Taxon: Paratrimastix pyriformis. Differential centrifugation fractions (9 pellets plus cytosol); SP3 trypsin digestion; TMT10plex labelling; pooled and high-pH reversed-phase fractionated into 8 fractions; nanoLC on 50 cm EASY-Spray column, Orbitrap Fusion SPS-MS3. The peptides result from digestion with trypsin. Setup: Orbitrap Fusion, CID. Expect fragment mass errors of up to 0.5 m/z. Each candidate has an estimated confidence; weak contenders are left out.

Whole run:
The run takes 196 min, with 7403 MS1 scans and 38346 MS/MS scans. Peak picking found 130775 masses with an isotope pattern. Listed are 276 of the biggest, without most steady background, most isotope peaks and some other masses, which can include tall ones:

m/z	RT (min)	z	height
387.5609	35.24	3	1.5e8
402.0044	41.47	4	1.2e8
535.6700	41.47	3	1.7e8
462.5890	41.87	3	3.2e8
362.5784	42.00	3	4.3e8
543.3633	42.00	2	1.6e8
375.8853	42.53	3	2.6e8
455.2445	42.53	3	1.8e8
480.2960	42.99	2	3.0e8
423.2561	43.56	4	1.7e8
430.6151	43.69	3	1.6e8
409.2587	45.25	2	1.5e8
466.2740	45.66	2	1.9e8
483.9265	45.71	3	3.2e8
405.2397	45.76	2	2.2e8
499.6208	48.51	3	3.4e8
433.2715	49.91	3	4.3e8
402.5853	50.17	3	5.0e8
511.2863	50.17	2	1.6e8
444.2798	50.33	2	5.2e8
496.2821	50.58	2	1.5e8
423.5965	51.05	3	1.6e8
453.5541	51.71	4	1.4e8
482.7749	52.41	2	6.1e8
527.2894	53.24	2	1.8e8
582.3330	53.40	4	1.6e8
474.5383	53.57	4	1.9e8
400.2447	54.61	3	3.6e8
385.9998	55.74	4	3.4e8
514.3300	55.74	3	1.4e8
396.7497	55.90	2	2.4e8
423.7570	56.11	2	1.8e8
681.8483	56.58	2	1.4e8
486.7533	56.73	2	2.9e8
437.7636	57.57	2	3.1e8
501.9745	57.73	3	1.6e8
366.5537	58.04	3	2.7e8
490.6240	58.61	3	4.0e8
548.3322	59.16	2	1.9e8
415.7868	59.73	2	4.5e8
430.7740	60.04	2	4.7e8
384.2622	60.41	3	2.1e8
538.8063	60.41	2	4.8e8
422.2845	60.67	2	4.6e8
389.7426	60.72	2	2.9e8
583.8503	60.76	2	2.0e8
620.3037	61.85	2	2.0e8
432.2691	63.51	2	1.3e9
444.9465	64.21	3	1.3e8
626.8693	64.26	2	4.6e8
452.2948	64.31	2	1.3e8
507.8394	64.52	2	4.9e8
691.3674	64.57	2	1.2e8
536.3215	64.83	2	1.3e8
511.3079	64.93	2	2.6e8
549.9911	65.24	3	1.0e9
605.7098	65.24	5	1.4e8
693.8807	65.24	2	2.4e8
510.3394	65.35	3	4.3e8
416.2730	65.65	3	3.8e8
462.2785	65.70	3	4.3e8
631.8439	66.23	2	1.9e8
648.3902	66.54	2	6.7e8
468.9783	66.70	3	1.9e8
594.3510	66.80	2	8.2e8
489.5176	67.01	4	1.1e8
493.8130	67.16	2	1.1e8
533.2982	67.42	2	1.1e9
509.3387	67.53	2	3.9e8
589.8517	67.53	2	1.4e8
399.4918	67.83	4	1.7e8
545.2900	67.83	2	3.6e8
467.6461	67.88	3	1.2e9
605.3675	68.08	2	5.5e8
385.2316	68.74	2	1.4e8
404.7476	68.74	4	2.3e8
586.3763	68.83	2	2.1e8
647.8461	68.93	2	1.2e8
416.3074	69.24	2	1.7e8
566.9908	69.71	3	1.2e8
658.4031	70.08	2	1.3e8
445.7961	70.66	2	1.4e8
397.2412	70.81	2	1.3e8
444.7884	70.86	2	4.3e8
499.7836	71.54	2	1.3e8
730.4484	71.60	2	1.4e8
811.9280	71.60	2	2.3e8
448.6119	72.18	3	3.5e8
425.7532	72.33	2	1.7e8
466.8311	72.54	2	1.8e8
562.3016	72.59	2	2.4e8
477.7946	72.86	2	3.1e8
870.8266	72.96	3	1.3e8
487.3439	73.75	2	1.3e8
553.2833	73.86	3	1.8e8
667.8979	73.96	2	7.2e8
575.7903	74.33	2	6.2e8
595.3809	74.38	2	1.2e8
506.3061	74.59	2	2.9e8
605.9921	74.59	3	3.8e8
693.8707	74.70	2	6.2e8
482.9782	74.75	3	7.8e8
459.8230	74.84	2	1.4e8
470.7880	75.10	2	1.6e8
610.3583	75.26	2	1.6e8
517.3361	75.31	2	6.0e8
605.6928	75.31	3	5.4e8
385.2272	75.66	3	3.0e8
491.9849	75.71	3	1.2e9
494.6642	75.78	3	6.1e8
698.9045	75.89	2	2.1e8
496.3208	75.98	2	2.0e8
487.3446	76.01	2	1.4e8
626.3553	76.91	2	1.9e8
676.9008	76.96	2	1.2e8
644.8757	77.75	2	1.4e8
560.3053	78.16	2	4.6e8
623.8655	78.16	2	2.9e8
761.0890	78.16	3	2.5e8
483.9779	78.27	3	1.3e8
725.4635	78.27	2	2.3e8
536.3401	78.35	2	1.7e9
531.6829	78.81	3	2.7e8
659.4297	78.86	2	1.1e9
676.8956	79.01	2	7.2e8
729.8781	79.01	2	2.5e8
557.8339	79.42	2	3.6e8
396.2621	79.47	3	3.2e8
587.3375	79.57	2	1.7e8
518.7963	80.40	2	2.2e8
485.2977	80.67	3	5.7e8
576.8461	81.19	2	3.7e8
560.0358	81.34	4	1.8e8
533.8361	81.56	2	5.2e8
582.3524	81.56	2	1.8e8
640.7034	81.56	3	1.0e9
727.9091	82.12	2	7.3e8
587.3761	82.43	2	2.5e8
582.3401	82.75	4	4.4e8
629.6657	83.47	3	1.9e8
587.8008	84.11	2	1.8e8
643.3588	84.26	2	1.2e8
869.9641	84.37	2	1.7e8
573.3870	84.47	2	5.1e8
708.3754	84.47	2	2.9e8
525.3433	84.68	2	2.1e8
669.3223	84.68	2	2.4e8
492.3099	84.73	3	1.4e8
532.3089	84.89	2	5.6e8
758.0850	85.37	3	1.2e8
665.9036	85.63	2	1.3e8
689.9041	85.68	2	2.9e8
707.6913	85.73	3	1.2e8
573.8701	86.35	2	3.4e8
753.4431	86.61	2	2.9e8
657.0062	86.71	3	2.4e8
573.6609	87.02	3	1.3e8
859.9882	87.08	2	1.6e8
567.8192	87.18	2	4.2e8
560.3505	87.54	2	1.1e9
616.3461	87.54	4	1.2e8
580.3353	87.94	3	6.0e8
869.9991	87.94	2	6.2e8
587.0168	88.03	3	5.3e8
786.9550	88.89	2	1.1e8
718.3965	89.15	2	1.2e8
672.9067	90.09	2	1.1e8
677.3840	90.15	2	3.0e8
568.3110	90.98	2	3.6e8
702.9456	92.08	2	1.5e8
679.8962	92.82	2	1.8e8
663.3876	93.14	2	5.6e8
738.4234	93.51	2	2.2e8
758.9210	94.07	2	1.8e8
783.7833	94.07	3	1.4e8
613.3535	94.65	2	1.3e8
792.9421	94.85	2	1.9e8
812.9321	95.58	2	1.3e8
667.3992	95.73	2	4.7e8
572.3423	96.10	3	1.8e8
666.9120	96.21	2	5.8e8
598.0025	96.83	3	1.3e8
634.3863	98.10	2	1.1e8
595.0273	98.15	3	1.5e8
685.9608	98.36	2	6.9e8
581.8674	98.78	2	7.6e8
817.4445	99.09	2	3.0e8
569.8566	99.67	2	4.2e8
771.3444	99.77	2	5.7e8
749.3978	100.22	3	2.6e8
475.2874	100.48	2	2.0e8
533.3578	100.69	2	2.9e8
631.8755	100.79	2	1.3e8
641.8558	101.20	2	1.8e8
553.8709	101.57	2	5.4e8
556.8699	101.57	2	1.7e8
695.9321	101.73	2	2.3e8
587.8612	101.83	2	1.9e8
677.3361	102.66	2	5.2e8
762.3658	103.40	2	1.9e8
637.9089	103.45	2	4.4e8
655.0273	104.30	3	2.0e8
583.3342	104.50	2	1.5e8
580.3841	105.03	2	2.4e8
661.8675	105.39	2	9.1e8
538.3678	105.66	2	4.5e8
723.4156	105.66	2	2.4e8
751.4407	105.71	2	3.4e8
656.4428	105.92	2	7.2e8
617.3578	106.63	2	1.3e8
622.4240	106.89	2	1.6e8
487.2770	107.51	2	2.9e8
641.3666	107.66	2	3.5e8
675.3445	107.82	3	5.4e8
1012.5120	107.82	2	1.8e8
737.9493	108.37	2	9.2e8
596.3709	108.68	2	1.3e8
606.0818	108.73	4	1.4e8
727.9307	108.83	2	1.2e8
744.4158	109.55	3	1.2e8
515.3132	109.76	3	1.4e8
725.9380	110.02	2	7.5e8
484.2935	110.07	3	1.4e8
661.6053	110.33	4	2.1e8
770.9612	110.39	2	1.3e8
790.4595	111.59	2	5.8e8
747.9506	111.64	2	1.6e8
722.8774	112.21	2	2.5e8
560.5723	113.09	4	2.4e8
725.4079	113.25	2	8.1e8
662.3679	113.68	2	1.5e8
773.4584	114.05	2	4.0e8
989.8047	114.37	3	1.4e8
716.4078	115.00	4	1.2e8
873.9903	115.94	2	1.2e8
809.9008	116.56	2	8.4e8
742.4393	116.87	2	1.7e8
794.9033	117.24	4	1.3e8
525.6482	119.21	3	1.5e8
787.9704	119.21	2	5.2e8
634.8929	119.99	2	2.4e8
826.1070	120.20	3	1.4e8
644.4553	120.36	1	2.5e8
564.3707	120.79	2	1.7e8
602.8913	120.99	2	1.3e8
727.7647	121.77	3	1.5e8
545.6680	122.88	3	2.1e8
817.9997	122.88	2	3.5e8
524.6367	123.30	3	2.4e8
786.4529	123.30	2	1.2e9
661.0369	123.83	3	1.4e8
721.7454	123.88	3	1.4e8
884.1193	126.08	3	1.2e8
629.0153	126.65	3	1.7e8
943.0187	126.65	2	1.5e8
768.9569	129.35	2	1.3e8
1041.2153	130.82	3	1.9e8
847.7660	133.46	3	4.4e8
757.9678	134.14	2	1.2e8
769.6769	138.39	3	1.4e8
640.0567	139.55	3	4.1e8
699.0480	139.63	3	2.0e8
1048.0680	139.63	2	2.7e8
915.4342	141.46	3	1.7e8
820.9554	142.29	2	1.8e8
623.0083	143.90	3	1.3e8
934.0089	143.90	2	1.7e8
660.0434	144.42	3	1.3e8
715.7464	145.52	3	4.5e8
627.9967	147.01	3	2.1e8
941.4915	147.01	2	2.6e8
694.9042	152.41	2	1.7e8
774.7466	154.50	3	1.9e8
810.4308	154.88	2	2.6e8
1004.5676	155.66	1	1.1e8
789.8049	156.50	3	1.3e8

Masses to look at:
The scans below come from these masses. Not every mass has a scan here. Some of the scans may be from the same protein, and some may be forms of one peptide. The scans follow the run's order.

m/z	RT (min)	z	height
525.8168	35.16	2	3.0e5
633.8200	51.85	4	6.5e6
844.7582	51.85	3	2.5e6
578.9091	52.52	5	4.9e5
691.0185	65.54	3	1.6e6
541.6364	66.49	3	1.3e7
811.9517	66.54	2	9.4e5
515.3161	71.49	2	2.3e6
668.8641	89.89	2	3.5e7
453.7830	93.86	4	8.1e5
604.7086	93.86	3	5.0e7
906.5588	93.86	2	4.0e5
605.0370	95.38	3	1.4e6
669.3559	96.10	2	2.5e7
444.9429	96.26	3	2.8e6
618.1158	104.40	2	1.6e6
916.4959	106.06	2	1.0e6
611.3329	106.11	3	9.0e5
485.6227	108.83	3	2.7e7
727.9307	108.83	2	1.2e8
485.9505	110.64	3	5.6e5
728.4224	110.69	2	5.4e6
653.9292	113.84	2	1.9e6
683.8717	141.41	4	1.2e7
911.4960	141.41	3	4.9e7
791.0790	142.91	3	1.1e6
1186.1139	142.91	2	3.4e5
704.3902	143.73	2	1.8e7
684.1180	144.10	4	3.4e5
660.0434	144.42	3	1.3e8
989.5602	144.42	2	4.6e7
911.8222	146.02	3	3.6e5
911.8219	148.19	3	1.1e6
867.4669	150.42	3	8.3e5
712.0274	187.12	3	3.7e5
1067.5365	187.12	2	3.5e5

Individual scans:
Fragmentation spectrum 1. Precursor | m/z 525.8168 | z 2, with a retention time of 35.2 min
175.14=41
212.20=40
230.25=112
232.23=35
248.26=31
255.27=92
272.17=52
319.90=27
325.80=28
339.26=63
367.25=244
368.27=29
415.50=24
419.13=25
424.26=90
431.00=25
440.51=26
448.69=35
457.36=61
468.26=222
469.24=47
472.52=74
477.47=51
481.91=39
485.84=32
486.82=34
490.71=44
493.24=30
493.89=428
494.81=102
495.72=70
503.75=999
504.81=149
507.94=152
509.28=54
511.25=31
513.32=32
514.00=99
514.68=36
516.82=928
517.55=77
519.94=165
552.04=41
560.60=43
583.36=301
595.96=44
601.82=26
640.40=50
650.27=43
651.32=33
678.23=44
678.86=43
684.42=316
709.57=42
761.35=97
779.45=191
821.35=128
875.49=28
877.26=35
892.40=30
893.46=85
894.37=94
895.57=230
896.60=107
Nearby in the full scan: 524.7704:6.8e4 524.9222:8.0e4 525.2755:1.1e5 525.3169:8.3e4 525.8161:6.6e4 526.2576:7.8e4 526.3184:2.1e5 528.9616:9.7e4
Sequence: [+229.1629]-HTPITPR
ID confidence: almost certain
From: DNA helicase (PAPYR_5678, A0ABQ8ULA4)
Interpreted peaks: {"516.82": "prec-H2O++", "684.42": "y6+", "583.36": "y5+", "367.25": "b1+", "468.26": "b2+", "779.45": "b5+", "339.26": "a1+", "272.17": "y2+", "175.14": "y1+", "368.27": "b1+ isotope"}

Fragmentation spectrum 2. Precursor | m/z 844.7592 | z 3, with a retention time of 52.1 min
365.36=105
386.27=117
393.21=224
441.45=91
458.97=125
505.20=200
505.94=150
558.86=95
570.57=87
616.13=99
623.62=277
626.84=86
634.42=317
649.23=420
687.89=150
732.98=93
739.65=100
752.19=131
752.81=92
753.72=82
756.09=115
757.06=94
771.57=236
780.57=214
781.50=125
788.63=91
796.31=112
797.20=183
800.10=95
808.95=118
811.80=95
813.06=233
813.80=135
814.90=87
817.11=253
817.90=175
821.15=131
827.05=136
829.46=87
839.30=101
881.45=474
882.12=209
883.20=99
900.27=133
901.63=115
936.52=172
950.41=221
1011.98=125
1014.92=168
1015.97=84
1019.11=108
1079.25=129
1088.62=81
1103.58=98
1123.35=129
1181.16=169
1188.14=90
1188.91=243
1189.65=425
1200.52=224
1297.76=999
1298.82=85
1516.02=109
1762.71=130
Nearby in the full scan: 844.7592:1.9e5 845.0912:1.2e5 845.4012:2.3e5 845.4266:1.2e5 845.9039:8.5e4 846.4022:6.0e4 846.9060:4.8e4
Sequence: [+229.1629]-K[+229.1629]EEAAEEEEEEHEEK[+229.1629]
ID confidence: almost certain
From: DNA helicase (PAPYR_5678, A0ABQ8ULA4)
Interpreted peaks: {"881.45": "b11++", "649.23": "y14+++", "634.42": "y3+", "623.62": "b7++", "817.11": "b10++", "771.57": "y4+", "950.41": "b12++", "505.20": "y2+", "1014.92": "b13++", "687.89": "b8++", "1079.25": "b14++", "458.97": "b4++", "808.95": "y11++", "386.27": "y4++", "558.86": "b6++", "752.81": "b9++"}

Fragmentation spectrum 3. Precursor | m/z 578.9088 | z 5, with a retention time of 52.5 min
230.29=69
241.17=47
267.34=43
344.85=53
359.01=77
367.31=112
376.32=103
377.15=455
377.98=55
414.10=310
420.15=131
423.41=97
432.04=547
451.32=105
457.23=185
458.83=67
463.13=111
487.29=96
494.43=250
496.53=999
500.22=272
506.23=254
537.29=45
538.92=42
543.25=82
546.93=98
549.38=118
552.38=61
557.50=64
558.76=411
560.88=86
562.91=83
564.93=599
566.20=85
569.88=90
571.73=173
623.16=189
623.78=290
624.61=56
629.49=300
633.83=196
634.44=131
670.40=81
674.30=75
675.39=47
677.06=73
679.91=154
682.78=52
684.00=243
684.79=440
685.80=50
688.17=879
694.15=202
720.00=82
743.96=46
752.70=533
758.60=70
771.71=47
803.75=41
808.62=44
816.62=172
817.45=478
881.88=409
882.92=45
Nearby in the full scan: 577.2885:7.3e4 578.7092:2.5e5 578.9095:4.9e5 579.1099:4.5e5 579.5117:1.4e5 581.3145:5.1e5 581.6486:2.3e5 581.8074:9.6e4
Sequence: [+229.1629]-K[+229.1629]EEAAEEEEEEHEEK[+229.1629]K[+229.1629] at M+1
ID confidence: almost certain
From: DNA helicase (PAPYR_5678, A0ABQ8ULA4)
Interpreted peaks: {"496.53": "y4++", "688.17": "b8++", "564.93": "y5++", "432.04": "y3++", "752.70": "b9++", "558.76": "b6++", "881.88": "b11++", "629.49": "y6++", "506.23": "y8+++", "494.43": "b5++", "694.15": "y7++", "633.83": "b12+++", "367.31": "y2++", "376.32": "y1+", "423.41": "b3++", "758.60": "y8++", "458.83": "b4++"}

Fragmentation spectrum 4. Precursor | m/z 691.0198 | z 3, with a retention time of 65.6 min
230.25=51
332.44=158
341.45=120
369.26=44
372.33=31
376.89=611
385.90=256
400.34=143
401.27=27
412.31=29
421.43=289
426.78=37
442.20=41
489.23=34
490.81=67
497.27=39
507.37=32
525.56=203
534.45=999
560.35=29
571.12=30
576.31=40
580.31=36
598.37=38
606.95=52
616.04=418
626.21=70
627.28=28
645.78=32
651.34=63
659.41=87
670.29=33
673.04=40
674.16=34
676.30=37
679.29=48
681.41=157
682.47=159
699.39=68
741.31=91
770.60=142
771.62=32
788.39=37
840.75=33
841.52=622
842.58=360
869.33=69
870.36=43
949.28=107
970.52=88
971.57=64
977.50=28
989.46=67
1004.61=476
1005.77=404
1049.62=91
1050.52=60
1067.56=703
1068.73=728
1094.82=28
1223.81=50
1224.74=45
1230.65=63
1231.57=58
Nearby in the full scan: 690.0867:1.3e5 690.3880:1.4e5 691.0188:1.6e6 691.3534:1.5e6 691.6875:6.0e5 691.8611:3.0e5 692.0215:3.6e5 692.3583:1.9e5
Sequence: [+229.1629]-GIPTTAAYPTQDEQGHR
ID confidence: almost certain
From: DNA helicase (PAPYR_5678, A0ABQ8ULA4)
Interpreted peaks: {"534.45": "y9++", "1067.56": "y9+", "841.52": "b7+", "1004.61": "b8+", "616.04": "y10++", "842.58": "b7+ isotope", "421.43": "b7++", "385.90": "b6++", "525.56": "y9-H2O++ or y14+++", "682.47": "b5-NH3+", "681.41": "b5-H2O+", "400.34": "b2+", "770.60": "b6+", "949.28": "b16++", "741.31": "y6+", "1049.62": "y9-H2O+", "970.52": "y8+", "699.39": "b5+", "971.57": "y8+ isotope", "1230.65": "y10+", "651.34": "y11++", "1231.57": "y10+ isotope", "369.26": "y3+", "497.27": "y4+", "598.37": "b4+", "771.62": "b6+ isotope", "372.33": "a2+", "401.27": "b2+ isotope"}

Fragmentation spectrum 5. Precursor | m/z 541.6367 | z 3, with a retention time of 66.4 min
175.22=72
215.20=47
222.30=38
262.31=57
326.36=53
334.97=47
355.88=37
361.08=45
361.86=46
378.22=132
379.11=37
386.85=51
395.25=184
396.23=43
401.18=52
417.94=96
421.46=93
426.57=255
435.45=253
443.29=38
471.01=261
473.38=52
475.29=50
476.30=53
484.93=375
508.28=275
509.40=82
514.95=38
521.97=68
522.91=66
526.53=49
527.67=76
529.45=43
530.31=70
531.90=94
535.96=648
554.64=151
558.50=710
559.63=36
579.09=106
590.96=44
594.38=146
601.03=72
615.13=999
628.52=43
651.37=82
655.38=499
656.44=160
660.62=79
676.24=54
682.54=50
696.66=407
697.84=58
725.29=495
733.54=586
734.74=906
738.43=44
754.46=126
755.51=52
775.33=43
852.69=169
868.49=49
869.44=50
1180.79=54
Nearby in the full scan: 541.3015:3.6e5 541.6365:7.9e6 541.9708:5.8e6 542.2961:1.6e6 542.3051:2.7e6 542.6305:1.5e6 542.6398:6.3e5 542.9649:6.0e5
Sequence: [+229.1629]-GRPAGSNVFLYGR
ID confidence: almost certain
From: DNA helicase (PAPYR_5678, A0ABQ8ULA4)
Interpreted peaks: {"615.13": "b10++", "558.50": "b9++", "535.96": "prec-H2O+++", "655.38": "y5+", "725.29": "b12++", "696.66": "b11++", "484.93": "b8++", "508.28": "y4+", "435.45": "b7++", "395.25": "y3+", "656.44": "y5+ isotope", "594.38": "b4-NH3+", "754.46": "y6+", "509.40": "y4+ isotope", "651.37": "b5-NH3+", "175.22": "y1+", "1180.79": "y11+", "869.44": "b7+", "868.49": "y7+", "215.20": "y2-NH3+", "334.97": "b5++", "590.96": "y11++", "396.23": "y3+ isotope", "222.30": "b2++", "443.29": "b2+"}

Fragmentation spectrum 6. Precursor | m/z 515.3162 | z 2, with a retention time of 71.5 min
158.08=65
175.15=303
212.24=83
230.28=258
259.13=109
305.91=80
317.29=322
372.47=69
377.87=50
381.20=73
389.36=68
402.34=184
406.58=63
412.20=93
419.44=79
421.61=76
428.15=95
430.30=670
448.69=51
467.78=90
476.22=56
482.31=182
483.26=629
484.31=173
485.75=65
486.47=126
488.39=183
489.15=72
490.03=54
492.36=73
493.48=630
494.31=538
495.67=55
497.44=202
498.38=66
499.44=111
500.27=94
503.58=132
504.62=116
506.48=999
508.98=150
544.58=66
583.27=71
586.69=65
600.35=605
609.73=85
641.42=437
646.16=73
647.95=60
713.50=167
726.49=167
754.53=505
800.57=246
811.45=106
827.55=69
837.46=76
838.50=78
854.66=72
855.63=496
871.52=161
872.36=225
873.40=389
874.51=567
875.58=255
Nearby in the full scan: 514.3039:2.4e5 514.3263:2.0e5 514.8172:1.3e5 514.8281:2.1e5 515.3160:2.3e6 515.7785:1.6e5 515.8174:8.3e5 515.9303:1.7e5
Sequence: [+229.1629]-SIPNLTR
ID confidence: almost certain
From: DNA helicase (PAPYR_5678, A0ABQ8ULA4)
Interpreted peaks: {"506.48": "prec-H2O++", "430.30": "b2+", "600.35": "y5+", "754.53": "b5+", "855.63": "b6+", "641.42": "b4+", "317.29": "b1+", "175.15": "y1+", "402.34": "a2+", "726.49": "a5+", "713.50": "y6+", "499.44": "a3+", "259.13": "y2-NH3+", "838.50": "b6-NH3+", "837.46": "b6-H2O+", "583.27": "y5-NH3+", "827.55": "a6+", "389.36": "y3+", "158.08": "y1-NH3+"}

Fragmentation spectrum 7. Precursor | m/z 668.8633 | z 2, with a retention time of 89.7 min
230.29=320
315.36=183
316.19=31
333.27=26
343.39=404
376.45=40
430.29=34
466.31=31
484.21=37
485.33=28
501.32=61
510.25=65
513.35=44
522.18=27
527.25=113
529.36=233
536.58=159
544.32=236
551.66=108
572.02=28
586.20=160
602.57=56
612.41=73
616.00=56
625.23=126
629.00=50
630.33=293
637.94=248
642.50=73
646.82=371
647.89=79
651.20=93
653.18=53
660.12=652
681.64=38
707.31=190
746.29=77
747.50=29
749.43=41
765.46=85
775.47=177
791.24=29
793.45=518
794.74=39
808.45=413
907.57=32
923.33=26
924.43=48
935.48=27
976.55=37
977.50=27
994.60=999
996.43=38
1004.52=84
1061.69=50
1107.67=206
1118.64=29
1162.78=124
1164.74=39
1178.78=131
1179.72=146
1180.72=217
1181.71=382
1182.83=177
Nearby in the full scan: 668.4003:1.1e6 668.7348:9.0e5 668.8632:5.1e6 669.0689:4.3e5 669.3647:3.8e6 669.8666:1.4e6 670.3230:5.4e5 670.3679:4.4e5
Sequence: [+229.1629]-LWTYPNGTR
ID confidence: almost certain
From: DNA helicase (PAPYR_5678, A0ABQ8ULA4)
Interpreted peaks: {"994.60": "y8+", "660.12": "prec-H2O++", "793.45": "b4+", "808.45": "y7+", "343.39": "b1+", "630.33": "b3+", "544.32": "y5+", "529.36": "b2+", "707.31": "y6+", "315.36": "a1+", "775.47": "b4-H2O+", "1162.78": "b8+", "527.25": "y5-NH3+", "765.46": "a4+", "1004.52": "b6+", "612.41": "b3-H2O+", "501.32": "a2+", "602.57": "a3+", "1061.69": "b7+", "430.29": "y4-NH3+", "333.27": "y3+"}

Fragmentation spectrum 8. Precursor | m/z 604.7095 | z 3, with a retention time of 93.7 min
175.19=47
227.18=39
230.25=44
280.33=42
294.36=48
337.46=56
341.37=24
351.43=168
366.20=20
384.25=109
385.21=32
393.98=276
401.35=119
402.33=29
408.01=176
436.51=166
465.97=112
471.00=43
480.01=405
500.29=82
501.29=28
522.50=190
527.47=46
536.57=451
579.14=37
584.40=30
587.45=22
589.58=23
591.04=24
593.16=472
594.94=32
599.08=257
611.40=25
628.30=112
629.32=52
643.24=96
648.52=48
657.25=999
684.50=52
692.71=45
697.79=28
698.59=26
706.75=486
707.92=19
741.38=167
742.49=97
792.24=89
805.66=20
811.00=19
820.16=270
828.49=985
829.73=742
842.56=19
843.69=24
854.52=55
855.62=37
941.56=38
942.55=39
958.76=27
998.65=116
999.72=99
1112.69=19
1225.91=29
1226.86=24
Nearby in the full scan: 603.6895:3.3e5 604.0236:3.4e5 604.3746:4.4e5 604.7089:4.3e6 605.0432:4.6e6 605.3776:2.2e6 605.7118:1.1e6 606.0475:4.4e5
Sequence: [+229.1629]-K[+229.1629]NLGSILQVPER
ID confidence: almost certain
From: DNA helicase (PAPYR_5678, A0ABQ8ULA4)
Interpreted peaks: {"657.25": "b8++", "706.75": "b9++", "593.16": "b7++", "536.57": "b6++", "480.01": "b5++", "599.08": "prec-H2O+++", "408.01": "b3++", "351.43": "b2++", "741.38": "y6+", "436.51": "b4++", "401.35": "y3+", "998.65": "y9+", "628.30": "y5+", "384.25": "y3-NH3+", "742.49": "y6+ isotope", "500.29": "y4+", "629.32": "y5+ isotope", "684.50": "b2-NH3+", "294.36": "b1++", "175.19": "y1+", "527.47": "b6-H2O++", "385.21": "y3-NH3+ isotope", "402.33": "y3+ isotope", "501.29": "y4+ isotope", "958.76": "b5+", "611.40": "y5-NH3+", "587.45": "b1+"}

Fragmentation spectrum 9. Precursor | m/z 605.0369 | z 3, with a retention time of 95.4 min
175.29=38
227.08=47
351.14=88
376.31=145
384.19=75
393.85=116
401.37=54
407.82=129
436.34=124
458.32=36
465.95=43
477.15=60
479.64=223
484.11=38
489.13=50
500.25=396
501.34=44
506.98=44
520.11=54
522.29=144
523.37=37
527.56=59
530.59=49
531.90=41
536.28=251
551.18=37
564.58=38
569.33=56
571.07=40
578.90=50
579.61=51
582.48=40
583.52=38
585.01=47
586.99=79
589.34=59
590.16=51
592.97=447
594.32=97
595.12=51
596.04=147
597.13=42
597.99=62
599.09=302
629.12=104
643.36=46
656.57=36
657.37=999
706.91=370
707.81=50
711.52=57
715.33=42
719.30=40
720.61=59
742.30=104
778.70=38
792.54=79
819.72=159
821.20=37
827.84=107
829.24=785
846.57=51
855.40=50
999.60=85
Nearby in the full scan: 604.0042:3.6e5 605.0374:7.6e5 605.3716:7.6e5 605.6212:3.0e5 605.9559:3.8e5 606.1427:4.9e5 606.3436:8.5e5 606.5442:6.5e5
Relative to scan 8, this peptide measures about 0.98 Da heavier. Shared peaks include scan 8's b2++, b3++, b4++, b5++, b6++, b7++, b8++ and b9++.
Sequence: [+229.1629]-K[+229.1629]NLGSILQ[+0.9840]VPER
ID confidence: almost certain
From: DNA helicase (PAPYR_5678, A0ABQ8ULA4)
Interpreted peaks: {"657.37": "b8++", "592.97": "b7++", "500.25": "y4+ or y9++", "706.91": "b9++", "599.09": "prec-H2O+++", "536.28": "b6++", "479.64": "b5++", "819.72": "b11++", "407.82": "b3++", "436.34": "b4++", "742.30": "y6+", "629.12": "y5+", "351.14": "b2++", "999.60": "y9+", "855.40": "y7+"}

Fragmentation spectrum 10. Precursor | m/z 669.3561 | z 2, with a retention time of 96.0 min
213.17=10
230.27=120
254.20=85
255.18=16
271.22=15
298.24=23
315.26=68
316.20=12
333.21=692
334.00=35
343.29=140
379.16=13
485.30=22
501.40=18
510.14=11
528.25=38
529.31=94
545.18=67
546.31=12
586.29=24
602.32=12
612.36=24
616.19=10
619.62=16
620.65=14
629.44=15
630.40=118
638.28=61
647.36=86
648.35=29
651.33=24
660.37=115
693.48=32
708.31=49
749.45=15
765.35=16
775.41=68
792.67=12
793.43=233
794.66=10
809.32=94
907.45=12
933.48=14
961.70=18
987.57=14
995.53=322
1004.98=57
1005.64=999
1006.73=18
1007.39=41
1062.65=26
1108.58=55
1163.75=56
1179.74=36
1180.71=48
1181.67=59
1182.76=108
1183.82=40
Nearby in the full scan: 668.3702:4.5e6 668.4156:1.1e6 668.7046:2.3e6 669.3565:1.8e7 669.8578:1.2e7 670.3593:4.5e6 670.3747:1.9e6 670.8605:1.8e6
Relative to scan 7, this peptide measures about 0.99 Da heavier. Recurring here: that scan's b1+, b2+, b3+, b4+ and y3+.
Sequence: [+229.1629]-LWTYPN[+0.9840]GTR
ID confidence: almost certain
From: DNA helicase (PAPYR_5678, A0ABQ8ULA4)
Interpreted peaks: {"1005.64": "b6+", "333.21": "y3+", "995.53": "y8+", "793.43": "b4+", "343.29": "b1+", "630.40": "b3+", "660.37": "prec-H2O++", "809.32": "y7+", "529.31": "b2+", "775.41": "b4-H2O+", "545.18": "y5+", "1163.75": "b8+", "708.31": "y6+", "528.25": "y5-NH3+", "1062.65": "b7+", "612.36": "b3-H2O+", "1006.73": "b6+ isotope", "987.57": "b6-H2O+", "546.31": "y5+ isotope"}

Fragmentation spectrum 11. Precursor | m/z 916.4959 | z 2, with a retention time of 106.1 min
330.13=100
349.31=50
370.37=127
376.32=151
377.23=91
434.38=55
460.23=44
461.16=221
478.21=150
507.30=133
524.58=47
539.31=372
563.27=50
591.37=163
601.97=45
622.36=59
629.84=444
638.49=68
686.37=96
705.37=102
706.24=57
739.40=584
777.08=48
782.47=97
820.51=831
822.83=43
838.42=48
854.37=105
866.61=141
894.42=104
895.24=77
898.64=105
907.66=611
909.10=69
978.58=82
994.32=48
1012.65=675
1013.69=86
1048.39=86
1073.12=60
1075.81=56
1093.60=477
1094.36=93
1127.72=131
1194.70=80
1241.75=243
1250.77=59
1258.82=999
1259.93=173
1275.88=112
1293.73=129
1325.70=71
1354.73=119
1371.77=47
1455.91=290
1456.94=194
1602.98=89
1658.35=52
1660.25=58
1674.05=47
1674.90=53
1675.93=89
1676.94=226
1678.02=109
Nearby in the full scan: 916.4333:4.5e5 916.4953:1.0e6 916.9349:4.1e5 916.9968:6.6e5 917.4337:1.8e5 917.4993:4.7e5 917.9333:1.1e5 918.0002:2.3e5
Sequence: [+229.1629]-FTLNDSADTVYK[+229.1629]
ID confidence: almost certain
From: DNA helicase (PAPYR_5678, A0ABQ8ULA4)
Interpreted peaks: {"820.51": "b5+", "1012.65": "y7+", "907.66": "prec-H2O++", "739.40": "y4+", "1093.60": "b8+", "539.31": "y2+", "1455.91": "y11+", "1241.75": "y9+", "1456.94": "y11+ isotope", "591.37": "b3+", "376.32": "y1+", "478.21": "b2+", "1127.72": "y8+", "1293.73": "b10+", "1354.73": "y10+", "1275.88": "b10-H2O+", "854.37": "y5+", "705.37": "b4+", "1013.69": "y7+ isotope", "978.58": "b7+", "1194.70": "b9+", "638.49": "y3+", "706.24": "b4+ isotope", "349.31": "a1+", "563.27": "a3+", "460.23": "b2-H2O+"}

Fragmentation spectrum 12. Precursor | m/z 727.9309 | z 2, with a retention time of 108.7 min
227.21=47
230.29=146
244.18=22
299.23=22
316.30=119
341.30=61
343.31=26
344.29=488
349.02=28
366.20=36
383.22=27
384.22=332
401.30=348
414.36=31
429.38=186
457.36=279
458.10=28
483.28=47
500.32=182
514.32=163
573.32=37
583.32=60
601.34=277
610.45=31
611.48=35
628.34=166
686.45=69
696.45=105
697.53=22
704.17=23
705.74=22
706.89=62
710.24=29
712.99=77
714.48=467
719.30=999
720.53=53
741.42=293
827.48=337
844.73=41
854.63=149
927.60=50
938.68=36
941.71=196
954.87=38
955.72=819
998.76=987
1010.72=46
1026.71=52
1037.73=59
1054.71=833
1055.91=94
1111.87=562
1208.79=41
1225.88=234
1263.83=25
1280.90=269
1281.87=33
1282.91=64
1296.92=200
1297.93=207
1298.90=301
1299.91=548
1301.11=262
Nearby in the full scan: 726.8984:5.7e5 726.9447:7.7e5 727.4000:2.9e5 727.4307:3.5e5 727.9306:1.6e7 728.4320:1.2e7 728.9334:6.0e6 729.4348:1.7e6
Relative to scan 8, the neutral mass is about 357.26 Da lighter. Recurring here: scan 8's y3+, y4+, y5+, y6+ and y9+. Moved by the same mass: that scan's b5+ to 601.34 (b4+ here).
Sequence: [+229.1629]-NLGSILQVPER
ID confidence: almost certain
From: DNA helicase (PAPYR_5678, A0ABQ8ULA4)
Interpreted peaks: {"719.30": "prec-H2O++", "998.76": "y9+", "1054.71": "b8+", "955.72": "b7+", "1111.87": "y10+", "344.29": "b1+", "714.48": "b5+", "401.30": "y3+", "827.48": "b6+", "384.22": "y3-NH3+", "741.42": "y6+", "457.36": "b2+", "601.34": "b4+", "1280.90": "b10+", "941.71": "y8+", "429.38": "a2+", "500.32": "y4+", "628.34": "y5+", "514.32": "b3+", "854.63": "y7+", "316.30": "a1+", "696.45": "b5-H2O+", "1055.91": "b8+ isotope", "686.45": "a5+", "583.32": "b4-H2O+", "1037.73": "b8-NH3+", "1026.71": "a8+", "927.60": "a7+", "483.28": "y4-NH3+", "573.32": "a4+", "938.68": "b7-NH3+", "611.48": "y5-NH3+", "1281.87": "b10+ isotope", "610.45": "y5-H2O+", "383.22": "y3-H2O+", "1263.83": "b10-NH3+"}

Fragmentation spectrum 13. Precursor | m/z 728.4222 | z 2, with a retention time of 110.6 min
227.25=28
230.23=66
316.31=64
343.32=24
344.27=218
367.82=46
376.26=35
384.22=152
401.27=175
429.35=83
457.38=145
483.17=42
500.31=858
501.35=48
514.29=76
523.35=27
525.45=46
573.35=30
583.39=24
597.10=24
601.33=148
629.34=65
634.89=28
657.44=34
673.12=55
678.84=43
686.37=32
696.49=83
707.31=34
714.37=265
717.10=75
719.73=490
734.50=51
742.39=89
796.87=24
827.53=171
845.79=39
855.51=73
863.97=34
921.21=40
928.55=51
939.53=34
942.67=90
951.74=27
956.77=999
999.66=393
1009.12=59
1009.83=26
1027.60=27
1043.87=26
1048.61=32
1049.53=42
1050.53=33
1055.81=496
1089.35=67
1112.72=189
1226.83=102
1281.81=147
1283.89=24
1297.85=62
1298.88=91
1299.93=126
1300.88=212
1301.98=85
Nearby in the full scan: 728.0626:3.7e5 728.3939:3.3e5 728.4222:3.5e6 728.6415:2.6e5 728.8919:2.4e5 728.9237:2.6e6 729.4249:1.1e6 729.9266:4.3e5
Compared with scan 12, this peptide measures about 0.98 Da heavier. Recurring here: that scan's b1+, b2+, b3+, b4+, b5+, b6+, y3+ and y4+.
Sequence: [+229.1629]-NLGSILQ[+0.9840]VPER
ID confidence: almost certain
From: DNA helicase (PAPYR_5678, A0ABQ8ULA4)
Interpreted peaks: {"956.77": "b7+", "500.31": "y4+", "1055.81": "b8+", "719.73": "prec-H2O++", "999.66": "y9+", "714.37": "b5+", "344.27": "b1+", "1112.72": "y10+", "401.27": "y3+", "827.53": "b6+", "384.22": "y3-NH3+", "601.33": "b4+", "1281.81": "b10+", "457.38": "b2+", "942.67": "y8+", "742.39": "y6+", "696.49": "b5-H2O+", "429.35": "a2+", "514.29": "b3+", "855.51": "y7+", "629.34": "y5+", "316.31": "a1+", "501.35": "y4+ isotope", "939.53": "b7-NH3+", "573.35": "a4+", "583.39": "b4-H2O+"}

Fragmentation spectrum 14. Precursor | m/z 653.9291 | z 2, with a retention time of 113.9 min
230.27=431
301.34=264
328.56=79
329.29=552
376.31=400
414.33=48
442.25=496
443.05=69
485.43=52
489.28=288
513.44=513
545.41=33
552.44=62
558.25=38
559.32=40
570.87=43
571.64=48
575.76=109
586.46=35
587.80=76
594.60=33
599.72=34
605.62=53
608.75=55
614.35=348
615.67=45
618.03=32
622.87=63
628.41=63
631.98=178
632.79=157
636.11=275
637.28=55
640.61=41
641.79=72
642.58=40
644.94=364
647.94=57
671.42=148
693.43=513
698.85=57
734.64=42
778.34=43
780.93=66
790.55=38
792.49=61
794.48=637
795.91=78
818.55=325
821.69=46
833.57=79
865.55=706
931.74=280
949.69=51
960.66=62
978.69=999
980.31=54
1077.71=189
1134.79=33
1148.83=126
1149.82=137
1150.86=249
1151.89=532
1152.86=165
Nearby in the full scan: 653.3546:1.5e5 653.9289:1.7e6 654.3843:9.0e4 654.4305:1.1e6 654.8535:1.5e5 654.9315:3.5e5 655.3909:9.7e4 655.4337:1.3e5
Sequence: [+229.1629]-VLATGFLK[+229.1629]
ID confidence: almost certain
From: DNA helicase (PAPYR_5678, A0ABQ8ULA4)
Interpreted peaks: {"978.69": "y7+", "865.55": "y6+", "794.48": "y5+", "329.29": "b1+", "513.44": "b3+", "693.43": "y4+", "442.25": "b2+", "376.31": "y1+", "644.94": "prec-H2O++", "614.35": "b4+", "818.55": "b6+", "489.28": "y2+", "931.74": "b7+", "301.34": "a1+", "671.42": "b5+", "960.66": "y7-H2O+", "485.43": "a3+", "414.33": "a2+", "790.55": "a6+", "586.46": "a4+"}

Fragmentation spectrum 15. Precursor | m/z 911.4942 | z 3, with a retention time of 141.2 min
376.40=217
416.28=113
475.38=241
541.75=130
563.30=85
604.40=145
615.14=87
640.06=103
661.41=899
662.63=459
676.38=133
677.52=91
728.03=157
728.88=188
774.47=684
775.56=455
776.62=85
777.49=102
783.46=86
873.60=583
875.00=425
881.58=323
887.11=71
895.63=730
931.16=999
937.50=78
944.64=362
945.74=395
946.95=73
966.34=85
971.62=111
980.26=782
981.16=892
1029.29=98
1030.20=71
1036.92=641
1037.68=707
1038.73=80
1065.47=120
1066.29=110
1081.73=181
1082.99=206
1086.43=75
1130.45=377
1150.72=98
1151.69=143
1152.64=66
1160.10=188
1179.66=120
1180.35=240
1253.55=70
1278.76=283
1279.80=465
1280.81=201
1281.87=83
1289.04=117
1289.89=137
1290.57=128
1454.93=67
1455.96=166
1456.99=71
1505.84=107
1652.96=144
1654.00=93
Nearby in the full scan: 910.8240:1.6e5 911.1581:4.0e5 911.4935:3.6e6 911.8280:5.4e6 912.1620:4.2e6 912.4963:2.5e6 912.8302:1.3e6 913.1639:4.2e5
Sequence: [+229.1629]-WFLTC[+57.0215]VNQPEFHAVLGEVK[+229.1629]
ID confidence: almost certain
From: DNA helicase (PAPYR_5678, A0ABQ8ULA4)
Interpreted peaks: {"661.41": "y4+", "980.26": "b14++", "774.47": "y5+", "1036.92": "b15++", "873.60": "y6+", "944.64": "y7+", "1278.76": "b8+", "475.38": "y2+", "376.40": "y1+", "1081.73": "y8+", "728.03": "y11++", "604.40": "y3+", "676.38": "b3+", "1065.47": "b16++", "416.28": "b1+", "640.06": "b8++", "777.49": "b4+", "1029.29": "y16++", "1150.72": "b7+", "615.14": "y9++", "563.30": "b2+", "937.50": "b5+", "1454.93": "y11+"}

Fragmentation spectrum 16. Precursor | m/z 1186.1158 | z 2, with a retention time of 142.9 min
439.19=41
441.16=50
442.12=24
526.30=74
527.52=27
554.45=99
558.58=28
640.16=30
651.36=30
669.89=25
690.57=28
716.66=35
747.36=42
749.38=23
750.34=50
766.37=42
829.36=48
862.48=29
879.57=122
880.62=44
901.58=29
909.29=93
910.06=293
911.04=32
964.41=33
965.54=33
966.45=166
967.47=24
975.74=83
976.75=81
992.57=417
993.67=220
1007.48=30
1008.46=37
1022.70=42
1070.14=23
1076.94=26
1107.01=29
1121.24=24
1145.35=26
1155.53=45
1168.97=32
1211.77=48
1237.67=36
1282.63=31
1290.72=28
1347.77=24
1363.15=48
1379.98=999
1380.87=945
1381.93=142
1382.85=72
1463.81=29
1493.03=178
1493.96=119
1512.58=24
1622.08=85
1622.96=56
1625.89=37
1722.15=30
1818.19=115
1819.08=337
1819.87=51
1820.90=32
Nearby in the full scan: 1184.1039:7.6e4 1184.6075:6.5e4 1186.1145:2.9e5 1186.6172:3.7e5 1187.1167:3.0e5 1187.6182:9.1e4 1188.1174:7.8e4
Sequence: YYNIPVEIPAGFEMGVTNK[+229.1629]
ID confidence: almost certain
From: DNA helicase (PAPYR_5678, A0ABQ8ULA4)
Interpreted peaks: {"1379.98": "y11+", "1380.87": "y11+ isotope", "992.57": "b8+", "993.67": "b8+ isotope", "1493.03": "y12+", "966.45": "y16++", "879.57": "b7+", "1818.19": "y15+", "554.45": "b4+", "1622.08": "y13+", "975.74": "b8-NH3+", "526.30": "a4+", "1622.96": "y13+ isotope", "441.16": "b3+", "1211.77": "y9+", "880.62": "b7+ isotope", "651.36": "b5+", "862.48": "b7-NH3+", "690.57": "y4+", "1347.77": "b12-NH3+"}

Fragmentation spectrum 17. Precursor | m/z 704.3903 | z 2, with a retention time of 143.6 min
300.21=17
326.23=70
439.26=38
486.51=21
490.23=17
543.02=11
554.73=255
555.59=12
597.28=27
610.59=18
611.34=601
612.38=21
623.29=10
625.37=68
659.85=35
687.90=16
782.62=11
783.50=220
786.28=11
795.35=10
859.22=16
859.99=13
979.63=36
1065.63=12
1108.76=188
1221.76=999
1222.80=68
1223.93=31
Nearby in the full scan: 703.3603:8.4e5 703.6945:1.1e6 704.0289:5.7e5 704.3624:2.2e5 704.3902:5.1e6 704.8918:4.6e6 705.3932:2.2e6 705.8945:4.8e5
Sequence: [+229.1629]-YYNIPVEIPA
ID confidence: highly likely
From: DNA helicase (PAPYR_5678, A0ABQ8ULA4)
Interpreted peaks: {"1221.76": "b8+", "783.50": "b4+", "1108.76": "b7+", "625.37": "y6+", "1222.80": "b8+ isotope", "979.63": "b6+", "300.21": "y3+"}

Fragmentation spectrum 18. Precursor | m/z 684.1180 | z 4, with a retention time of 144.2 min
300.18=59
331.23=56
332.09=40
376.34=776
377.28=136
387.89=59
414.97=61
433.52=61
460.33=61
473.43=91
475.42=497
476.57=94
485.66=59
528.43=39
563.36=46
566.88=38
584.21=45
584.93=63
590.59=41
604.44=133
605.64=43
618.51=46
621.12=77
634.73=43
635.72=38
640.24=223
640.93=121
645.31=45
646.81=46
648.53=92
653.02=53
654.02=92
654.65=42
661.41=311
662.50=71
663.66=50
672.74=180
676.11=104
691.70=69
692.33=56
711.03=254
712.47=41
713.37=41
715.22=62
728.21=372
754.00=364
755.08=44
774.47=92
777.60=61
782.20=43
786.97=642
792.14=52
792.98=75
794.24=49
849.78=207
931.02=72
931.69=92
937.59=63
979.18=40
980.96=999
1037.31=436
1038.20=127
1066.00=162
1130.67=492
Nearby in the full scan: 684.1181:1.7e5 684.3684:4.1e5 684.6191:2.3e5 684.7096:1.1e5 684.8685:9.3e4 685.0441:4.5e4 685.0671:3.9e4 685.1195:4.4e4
Against scan 15, the neutral mass is about 0.98 Da heavier. The peaks in common include that scan's b5+, b15++, y1+, y2+, y3+, y4+, y5+ and y11++.
Sequence: [+229.1629]-WFLTC[+57.0215]VN[+0.9840]QPEFHAVLGEVK[+229.1629]
ID confidence: about even
Also possible: [+229.1629]-WFLTC[+57.0215]VNQ[+0.9840]PEFHAVLGEVK[+229.1629], about even
The peaks do not settle the modification site.
From: DNA helicase (PAPYR_5678, A0ABQ8ULA4)
Interpreted peaks under the best match: {"980.96": "b14++", "376.34": "y1+", "475.42": "y2+", "1037.31": "b15++", "728.21": "y11++", "661.41": "y4+", "849.78": "y13++", "1066.00": "b16++", "377.28": "y1+ isotope", "604.44": "y3+", "476.57": "y2+ isotope", "774.47": "y5+", "931.02": "b13++", "662.50": "y4+ isotope", "937.59": "b5+", "777.60": "b4+", "331.23": "y4++", "792.14": "y12++", "563.36": "b2+", "979.18": "y15++"}

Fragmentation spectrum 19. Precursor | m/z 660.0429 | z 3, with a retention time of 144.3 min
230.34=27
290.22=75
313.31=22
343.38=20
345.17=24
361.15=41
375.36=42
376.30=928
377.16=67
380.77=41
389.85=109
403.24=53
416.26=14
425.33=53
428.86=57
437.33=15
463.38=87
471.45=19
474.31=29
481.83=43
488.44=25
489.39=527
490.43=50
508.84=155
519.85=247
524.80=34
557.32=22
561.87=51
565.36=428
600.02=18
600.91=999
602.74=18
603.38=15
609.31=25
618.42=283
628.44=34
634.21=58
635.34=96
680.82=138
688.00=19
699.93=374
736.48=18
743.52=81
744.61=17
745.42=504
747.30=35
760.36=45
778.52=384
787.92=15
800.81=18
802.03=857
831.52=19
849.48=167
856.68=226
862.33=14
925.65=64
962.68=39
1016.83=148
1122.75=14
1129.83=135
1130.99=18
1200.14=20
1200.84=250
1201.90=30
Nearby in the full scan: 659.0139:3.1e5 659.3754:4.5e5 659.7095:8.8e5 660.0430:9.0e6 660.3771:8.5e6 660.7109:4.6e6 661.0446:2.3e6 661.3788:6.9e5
Sequence: [+229.1629]-LTLADIC[+57.0215]LAC[+57.0215]ELK[+229.1629]
ID confidence: almost certain
From: DNA helicase (PAPYR_5678, A0ABQ8ULA4)
Interpreted peaks: {"600.91": "b9++", "376.30": "y1+", "802.03": "b12++", "489.39": "y2+", "745.42": "b11++", "565.36": "b8++", "778.52": "y4+", "618.42": "y3+ or y8++", "1200.84": "b9+", "856.68": "b6+", "849.48": "y5+", "508.84": "b7++", "1016.83": "b7+", "680.82": "b10++", "1129.83": "b8+", "389.85": "y4++", "743.52": "b5+", "377.16": "y1+ isotope", "428.86": "b6++", "425.33": "y5++", "561.87": "y7++", "490.43": "y2+ isotope", "481.83": "y6++", "962.68": "y6+", "628.44": "b4+", "1201.90": "b9+ isotope", "557.32": "b3+", "343.38": "b1+", "1130.99": "b8+ isotope", "744.61": "b5+ isotope", "1122.75": "y7+"}

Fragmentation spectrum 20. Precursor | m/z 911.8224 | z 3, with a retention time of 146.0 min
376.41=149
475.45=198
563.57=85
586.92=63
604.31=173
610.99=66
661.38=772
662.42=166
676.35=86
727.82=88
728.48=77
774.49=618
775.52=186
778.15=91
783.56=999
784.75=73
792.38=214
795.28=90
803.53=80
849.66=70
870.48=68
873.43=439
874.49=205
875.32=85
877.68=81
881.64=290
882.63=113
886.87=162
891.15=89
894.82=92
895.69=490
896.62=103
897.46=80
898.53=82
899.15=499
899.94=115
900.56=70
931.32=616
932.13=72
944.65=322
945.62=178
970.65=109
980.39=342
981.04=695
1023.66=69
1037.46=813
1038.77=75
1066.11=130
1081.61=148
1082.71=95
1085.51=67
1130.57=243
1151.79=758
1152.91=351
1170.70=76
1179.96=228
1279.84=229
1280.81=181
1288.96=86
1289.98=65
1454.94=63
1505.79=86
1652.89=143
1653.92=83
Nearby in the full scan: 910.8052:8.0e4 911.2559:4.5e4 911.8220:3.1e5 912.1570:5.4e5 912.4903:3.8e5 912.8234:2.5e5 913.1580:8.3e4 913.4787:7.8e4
Relative to scan 15, the neutral mass is about 0.98 Da heavier. The peaks in common include that scan's y3+, y4+, y5+, y6+, y7+, y8+, y11+ and y11++.
Sequence: [+229.1629]-WFLTC[+57.0215]VN[+0.9840]QPEFHAVLGEVK[+229.1629]
ID confidence: more likely than not
Also possible: [+229.1629]-WFLTC[+57.0215]VNQ[+0.9840]PEFHAVLGEVK[+229.1629], less likely
The peaks do not settle the modification site.
From: DNA helicase (PAPYR_5678, A0ABQ8ULA4)
Interpreted peaks under the best match: {"1037.46": "b15++", "661.38": "y4+", "1151.79": "b7+", "774.49": "y5+", "931.32": "b13++", "899.15": "y14++", "895.69": "b12++", "873.43": "y6+", "1152.91": "b7+ isotope", "980.39": "b14++", "944.65": "y7+", "1279.84": "b8+", "1179.96": "b18++", "792.38": "y12++", "874.49": "y6+ isotope", "475.45": "y2+", "775.52": "y5+ isotope", "1280.81": "b8+ isotope", "945.62": "y7+ isotope", "604.31": "y3+", "662.42": "y4+ isotope", "376.41": "y1+", "1081.61": "y8+", "1652.89": "b11+", "1082.71": "y8+ isotope", "727.82": "y11++", "676.35": "b3+", "1505.79": "b10+", "563.57": "b2+", "1653.92": "b11+ isotope", "1170.70": "b18-H2O++", "849.66": "y13++", "1454.94": "y11+"}

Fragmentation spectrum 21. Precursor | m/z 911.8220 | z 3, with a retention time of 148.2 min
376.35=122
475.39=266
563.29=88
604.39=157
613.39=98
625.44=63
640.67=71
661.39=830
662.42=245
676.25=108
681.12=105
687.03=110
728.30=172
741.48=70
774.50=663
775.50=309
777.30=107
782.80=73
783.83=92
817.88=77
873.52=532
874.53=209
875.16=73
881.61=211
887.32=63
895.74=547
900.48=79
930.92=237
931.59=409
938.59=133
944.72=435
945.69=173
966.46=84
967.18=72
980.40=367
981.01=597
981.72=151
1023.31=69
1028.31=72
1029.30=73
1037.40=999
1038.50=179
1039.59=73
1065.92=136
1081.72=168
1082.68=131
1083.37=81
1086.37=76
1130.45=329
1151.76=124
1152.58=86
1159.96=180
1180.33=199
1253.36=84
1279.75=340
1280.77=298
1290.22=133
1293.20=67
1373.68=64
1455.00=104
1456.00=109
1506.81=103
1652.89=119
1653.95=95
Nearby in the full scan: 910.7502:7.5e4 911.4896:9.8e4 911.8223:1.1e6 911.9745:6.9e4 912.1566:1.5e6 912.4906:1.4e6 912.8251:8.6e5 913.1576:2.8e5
Relative to scan 15, the neutral mass is about 0.98 Da heavier. Recurring here: scan 15's y2+, y3+, y4+, y5+, y6+, y7+, y8+ and y11++.
Sequence: [+229.1629]-WFLTC[+57.0215]VN[+0.9840]QPEFHAVLGEVK[+229.1629]
ID confidence: more likely than not
Also possible: [+229.1629]-WFLTC[+57.0215]VNQ[+0.9840]PEFHAVLGEVK[+229.1629], less likely
The peaks do not settle the modification site.
From: DNA helicase (PAPYR_5678, A0ABQ8ULA4)
Interpreted peaks under the best match: {"1037.40": "b15++", "661.39": "y4+", "774.50": "y5+", "895.74": "b12++", "873.52": "y6+", "944.72": "y7+", "980.40": "b14++", "1279.75": "b8+", "1130.45": "b17++", "775.50": "y5+ isotope", "1280.77": "b8+ isotope", "475.39": "y2+", "662.42": "y4+ isotope", "930.92": "b13++", "874.53": "y6+ isotope", "1159.96": "y18++", "945.69": "y7+ isotope", "728.30": "y11++", "1081.72": "y8+", "604.39": "y3+", "1065.92": "b16++", "1082.68": "y8+ isotope", "376.35": "y1+", "1652.89": "b11+", "687.03": "y16+++", "1653.95": "b11+ isotope", "563.29": "b2+", "817.88": "b11-H2O++", "1086.37": "y17++"}

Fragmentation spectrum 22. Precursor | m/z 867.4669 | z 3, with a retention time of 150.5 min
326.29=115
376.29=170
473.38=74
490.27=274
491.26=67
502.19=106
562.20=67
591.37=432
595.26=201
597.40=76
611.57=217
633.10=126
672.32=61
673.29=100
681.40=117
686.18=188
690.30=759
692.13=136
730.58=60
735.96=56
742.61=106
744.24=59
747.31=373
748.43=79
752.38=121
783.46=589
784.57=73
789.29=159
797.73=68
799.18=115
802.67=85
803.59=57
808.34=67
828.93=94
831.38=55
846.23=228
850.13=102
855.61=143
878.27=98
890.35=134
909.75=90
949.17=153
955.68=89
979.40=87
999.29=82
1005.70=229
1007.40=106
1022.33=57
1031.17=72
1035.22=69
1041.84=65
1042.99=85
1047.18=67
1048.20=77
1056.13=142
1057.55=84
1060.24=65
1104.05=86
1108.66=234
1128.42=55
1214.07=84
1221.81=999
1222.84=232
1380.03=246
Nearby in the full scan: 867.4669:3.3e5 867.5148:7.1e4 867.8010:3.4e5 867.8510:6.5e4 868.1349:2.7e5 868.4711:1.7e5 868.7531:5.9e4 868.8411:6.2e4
Compared with scan 16, the neutral mass is about 229.16 Da heavier. Moved by the same mass: that scan's b4+ to 783.46, b7+ to 1108.66, b8+ to 1221.81.
Sequence: [+229.1629]-YYNIPVEIPAGFEMGVTNK[+229.1629]
ID confidence: almost certain
From: DNA helicase (PAPYR_5678, A0ABQ8ULA4)
Interpreted peaks: {"1221.81": "b8+", "690.30": "y4+ or y11++", "783.46": "b4+", "591.37": "y3+", "747.31": "y5+ or y12++", "490.27": "y2+", "1108.66": "b7+", "1222.84": "b8+ isotope", "1005.70": "b16++", "611.57": "b8++", "376.29": "y1+", "1056.13": "b17++", "681.40": "y11-H2O++", "1007.40": "y7+", "878.27": "y6+", "909.75": "y15++", "979.40": "b6+", "802.67": "y13-H2O++", "597.40": "y9-H2O++", "473.38": "y2-NH3+", "784.57": "b4+ isotope", "797.73": "b12++", "491.26": "y2+ isotope", "1047.18": "b17-H2O++", "672.32": "y4-H2O+", "730.58": "y5-NH3+"}

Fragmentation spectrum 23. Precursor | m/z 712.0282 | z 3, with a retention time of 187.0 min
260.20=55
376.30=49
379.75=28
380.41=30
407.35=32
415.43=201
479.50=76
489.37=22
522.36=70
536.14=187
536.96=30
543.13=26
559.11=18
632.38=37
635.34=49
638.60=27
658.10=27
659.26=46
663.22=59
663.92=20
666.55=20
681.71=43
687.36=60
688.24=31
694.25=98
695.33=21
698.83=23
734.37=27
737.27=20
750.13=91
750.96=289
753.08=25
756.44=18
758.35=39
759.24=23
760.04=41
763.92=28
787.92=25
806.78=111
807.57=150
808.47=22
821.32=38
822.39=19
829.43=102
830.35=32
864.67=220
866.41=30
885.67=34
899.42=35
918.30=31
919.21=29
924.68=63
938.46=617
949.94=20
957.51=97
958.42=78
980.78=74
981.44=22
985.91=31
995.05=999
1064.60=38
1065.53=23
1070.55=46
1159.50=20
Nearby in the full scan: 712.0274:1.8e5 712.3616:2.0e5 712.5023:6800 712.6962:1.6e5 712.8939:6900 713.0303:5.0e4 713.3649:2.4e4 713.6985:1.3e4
Sequence: [+229.1629]-NDVEAAQIDQWLDFIQ
ID confidence: highly likely
From: DNA helicase (PAPYR_5678, A0ABQ8ULA4)
Interpreted peaks: {"938.46": "b14++", "864.67": "b13++", "415.43": "b6++", "536.14": "b8++", "806.78": "b12++", "829.43": "b6+", "957.51": "b7+", "750.13": "b11++", "522.36": "y4+", "687.36": "b4+", "260.20": "y2+", "635.34": "y5+", "1070.55": "b8+", "758.35": "b5+", "1064.60": "y8+", "407.35": "y3+", "830.35": "b6+ isotope", "688.24": "b4+ isotope", "1065.53": "y8+ isotope", "759.24": "b5+ isotope"}

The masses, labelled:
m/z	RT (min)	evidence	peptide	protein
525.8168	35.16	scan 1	[+229.1629]-HTPITPR	DNA helicase (A0ABQ8ULA4)
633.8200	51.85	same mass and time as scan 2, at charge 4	[+229.1629]-K[+229.1629]EEAAEEEEEEHEEK[+229.1629]	DNA helicase (A0ABQ8ULA4)
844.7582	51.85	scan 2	[+229.1629]-K[+229.1629]EEAAEEEEEEHEEK[+229.1629]	DNA helicase (A0ABQ8ULA4)
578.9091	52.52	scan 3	[+229.1629]-K[+229.1629]EEAAEEEEEEHEEK[+229.1629]K[+229.1629] at M+1	DNA helicase (A0ABQ8ULA4)
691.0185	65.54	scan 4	[+229.1629]-GIPTTAAYPTQDEQGHR	DNA helicase (A0ABQ8ULA4)
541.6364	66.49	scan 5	[+229.1629]-GRPAGSNVFLYGR	DNA helicase (A0ABQ8ULA4)
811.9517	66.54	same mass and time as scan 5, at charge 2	[+229.1629]-GRPAGSNVFLYGR	DNA helicase (A0ABQ8ULA4)
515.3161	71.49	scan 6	[+229.1629]-SIPNLTR	DNA helicase (A0ABQ8ULA4)
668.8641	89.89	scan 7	[+229.1629]-LWTYPNGTR	DNA helicase (A0ABQ8ULA4)
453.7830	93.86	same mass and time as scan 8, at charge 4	[+229.1629]-K[+229.1629]NLGSILQVPER	DNA helicase (A0ABQ8ULA4)
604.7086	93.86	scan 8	[+229.1629]-K[+229.1629]NLGSILQVPER	DNA helicase (A0ABQ8ULA4)
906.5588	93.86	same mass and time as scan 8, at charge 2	[+229.1629]-K[+229.1629]NLGSILQVPER	DNA helicase (A0ABQ8ULA4)
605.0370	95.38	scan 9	[+229.1629]-K[+229.1629]NLGSILQ[+0.9840]VPER	DNA helicase (A0ABQ8ULA4)
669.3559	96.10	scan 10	[+229.1629]-LWTYPN[+0.9840]GTR	DNA helicase (A0ABQ8ULA4)
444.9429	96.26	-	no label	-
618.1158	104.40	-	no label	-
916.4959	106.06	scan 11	[+229.1629]-FTLNDSADTVYK[+229.1629]	DNA helicase (A0ABQ8ULA4)
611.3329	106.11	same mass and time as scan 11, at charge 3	[+229.1629]-FTLNDSADTVYK[+229.1629]	DNA helicase (A0ABQ8ULA4)
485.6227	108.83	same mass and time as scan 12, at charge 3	[+229.1629]-NLGSILQVPER	DNA helicase (A0ABQ8ULA4)
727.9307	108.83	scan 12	[+229.1629]-NLGSILQVPER	DNA helicase (A0ABQ8ULA4)
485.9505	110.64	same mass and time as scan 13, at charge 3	[+229.1629]-NLGSILQ[+0.9840]VPER	DNA helicase (A0ABQ8ULA4)
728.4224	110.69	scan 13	[+229.1629]-NLGSILQ[+0.9840]VPER	DNA helicase (A0ABQ8ULA4)
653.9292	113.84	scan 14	[+229.1629]-VLATGFLK[+229.1629]	DNA helicase (A0ABQ8ULA4)
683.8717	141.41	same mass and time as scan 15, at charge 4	[+229.1629]-WFLTC[+57.0215]VNQPEFHAVLGEVK[+229.1629]	DNA helicase (A0ABQ8ULA4)
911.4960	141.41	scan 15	[+229.1629]-WFLTC[+57.0215]VNQPEFHAVLGEVK[+229.1629]	DNA helicase (A0ABQ8ULA4)
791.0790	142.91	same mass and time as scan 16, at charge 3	YYNIPVEIPAGFEMGVTNK[+229.1629]	DNA helicase (A0ABQ8ULA4)
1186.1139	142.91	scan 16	YYNIPVEIPAGFEMGVTNK[+229.1629]	DNA helicase (A0ABQ8ULA4)
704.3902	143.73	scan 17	[+229.1629]-YYNIPVEIPA	DNA helicase (A0ABQ8ULA4)
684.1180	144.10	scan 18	[+229.1629]-WFLTC[+57.0215]VN[+0.9840]QPEFHAVLGEVK[+229.1629] (site uncertain)	DNA helicase (A0ABQ8ULA4)
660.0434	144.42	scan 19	[+229.1629]-LTLADIC[+57.0215]LAC[+57.0215]ELK[+229.1629]	DNA helicase (A0ABQ8ULA4)
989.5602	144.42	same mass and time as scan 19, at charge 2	[+229.1629]-LTLADIC[+57.0215]LAC[+57.0215]ELK[+229.1629]	DNA helicase (A0ABQ8ULA4)
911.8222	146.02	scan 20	[+229.1629]-WFLTC[+57.0215]VN[+0.9840]QPEFHAVLGEVK[+229.1629] (site uncertain)	DNA helicase (A0ABQ8ULA4)
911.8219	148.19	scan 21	[+229.1629]-WFLTC[+57.0215]VN[+0.9840]QPEFHAVLGEVK[+229.1629] (site uncertain)	DNA helicase (A0ABQ8ULA4)
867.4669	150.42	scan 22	[+229.1629]-YYNIPVEIPAGFEMGVTNK[+229.1629]	DNA helicase (A0ABQ8ULA4)
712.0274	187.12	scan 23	[+229.1629]-NDVEAAQIDQWLDFIQ	DNA helicase (A0ABQ8ULA4)
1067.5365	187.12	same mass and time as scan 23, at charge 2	[+229.1629]-NDVEAAQIDQWLDFIQ	DNA helicase (A0ABQ8ULA4)

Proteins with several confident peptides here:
- Scans 1, 2, 3, 4, 5, 6, 7, 8, 9, 10, 11, 12, 13, 14, 15, 16, 17, 18, 19, 20, 21, 22 and 23: 16 peptides of DNA helicase (PAPYR_5678, A0ABQ8ULA4). These scans cover residues 172-188, 606-613, 650-656, 691-702, 904-912, 922-940, 976-1004, 1034-1045, 1058-1070, 1084-1109 and 1147-1162 of its 1495 residues.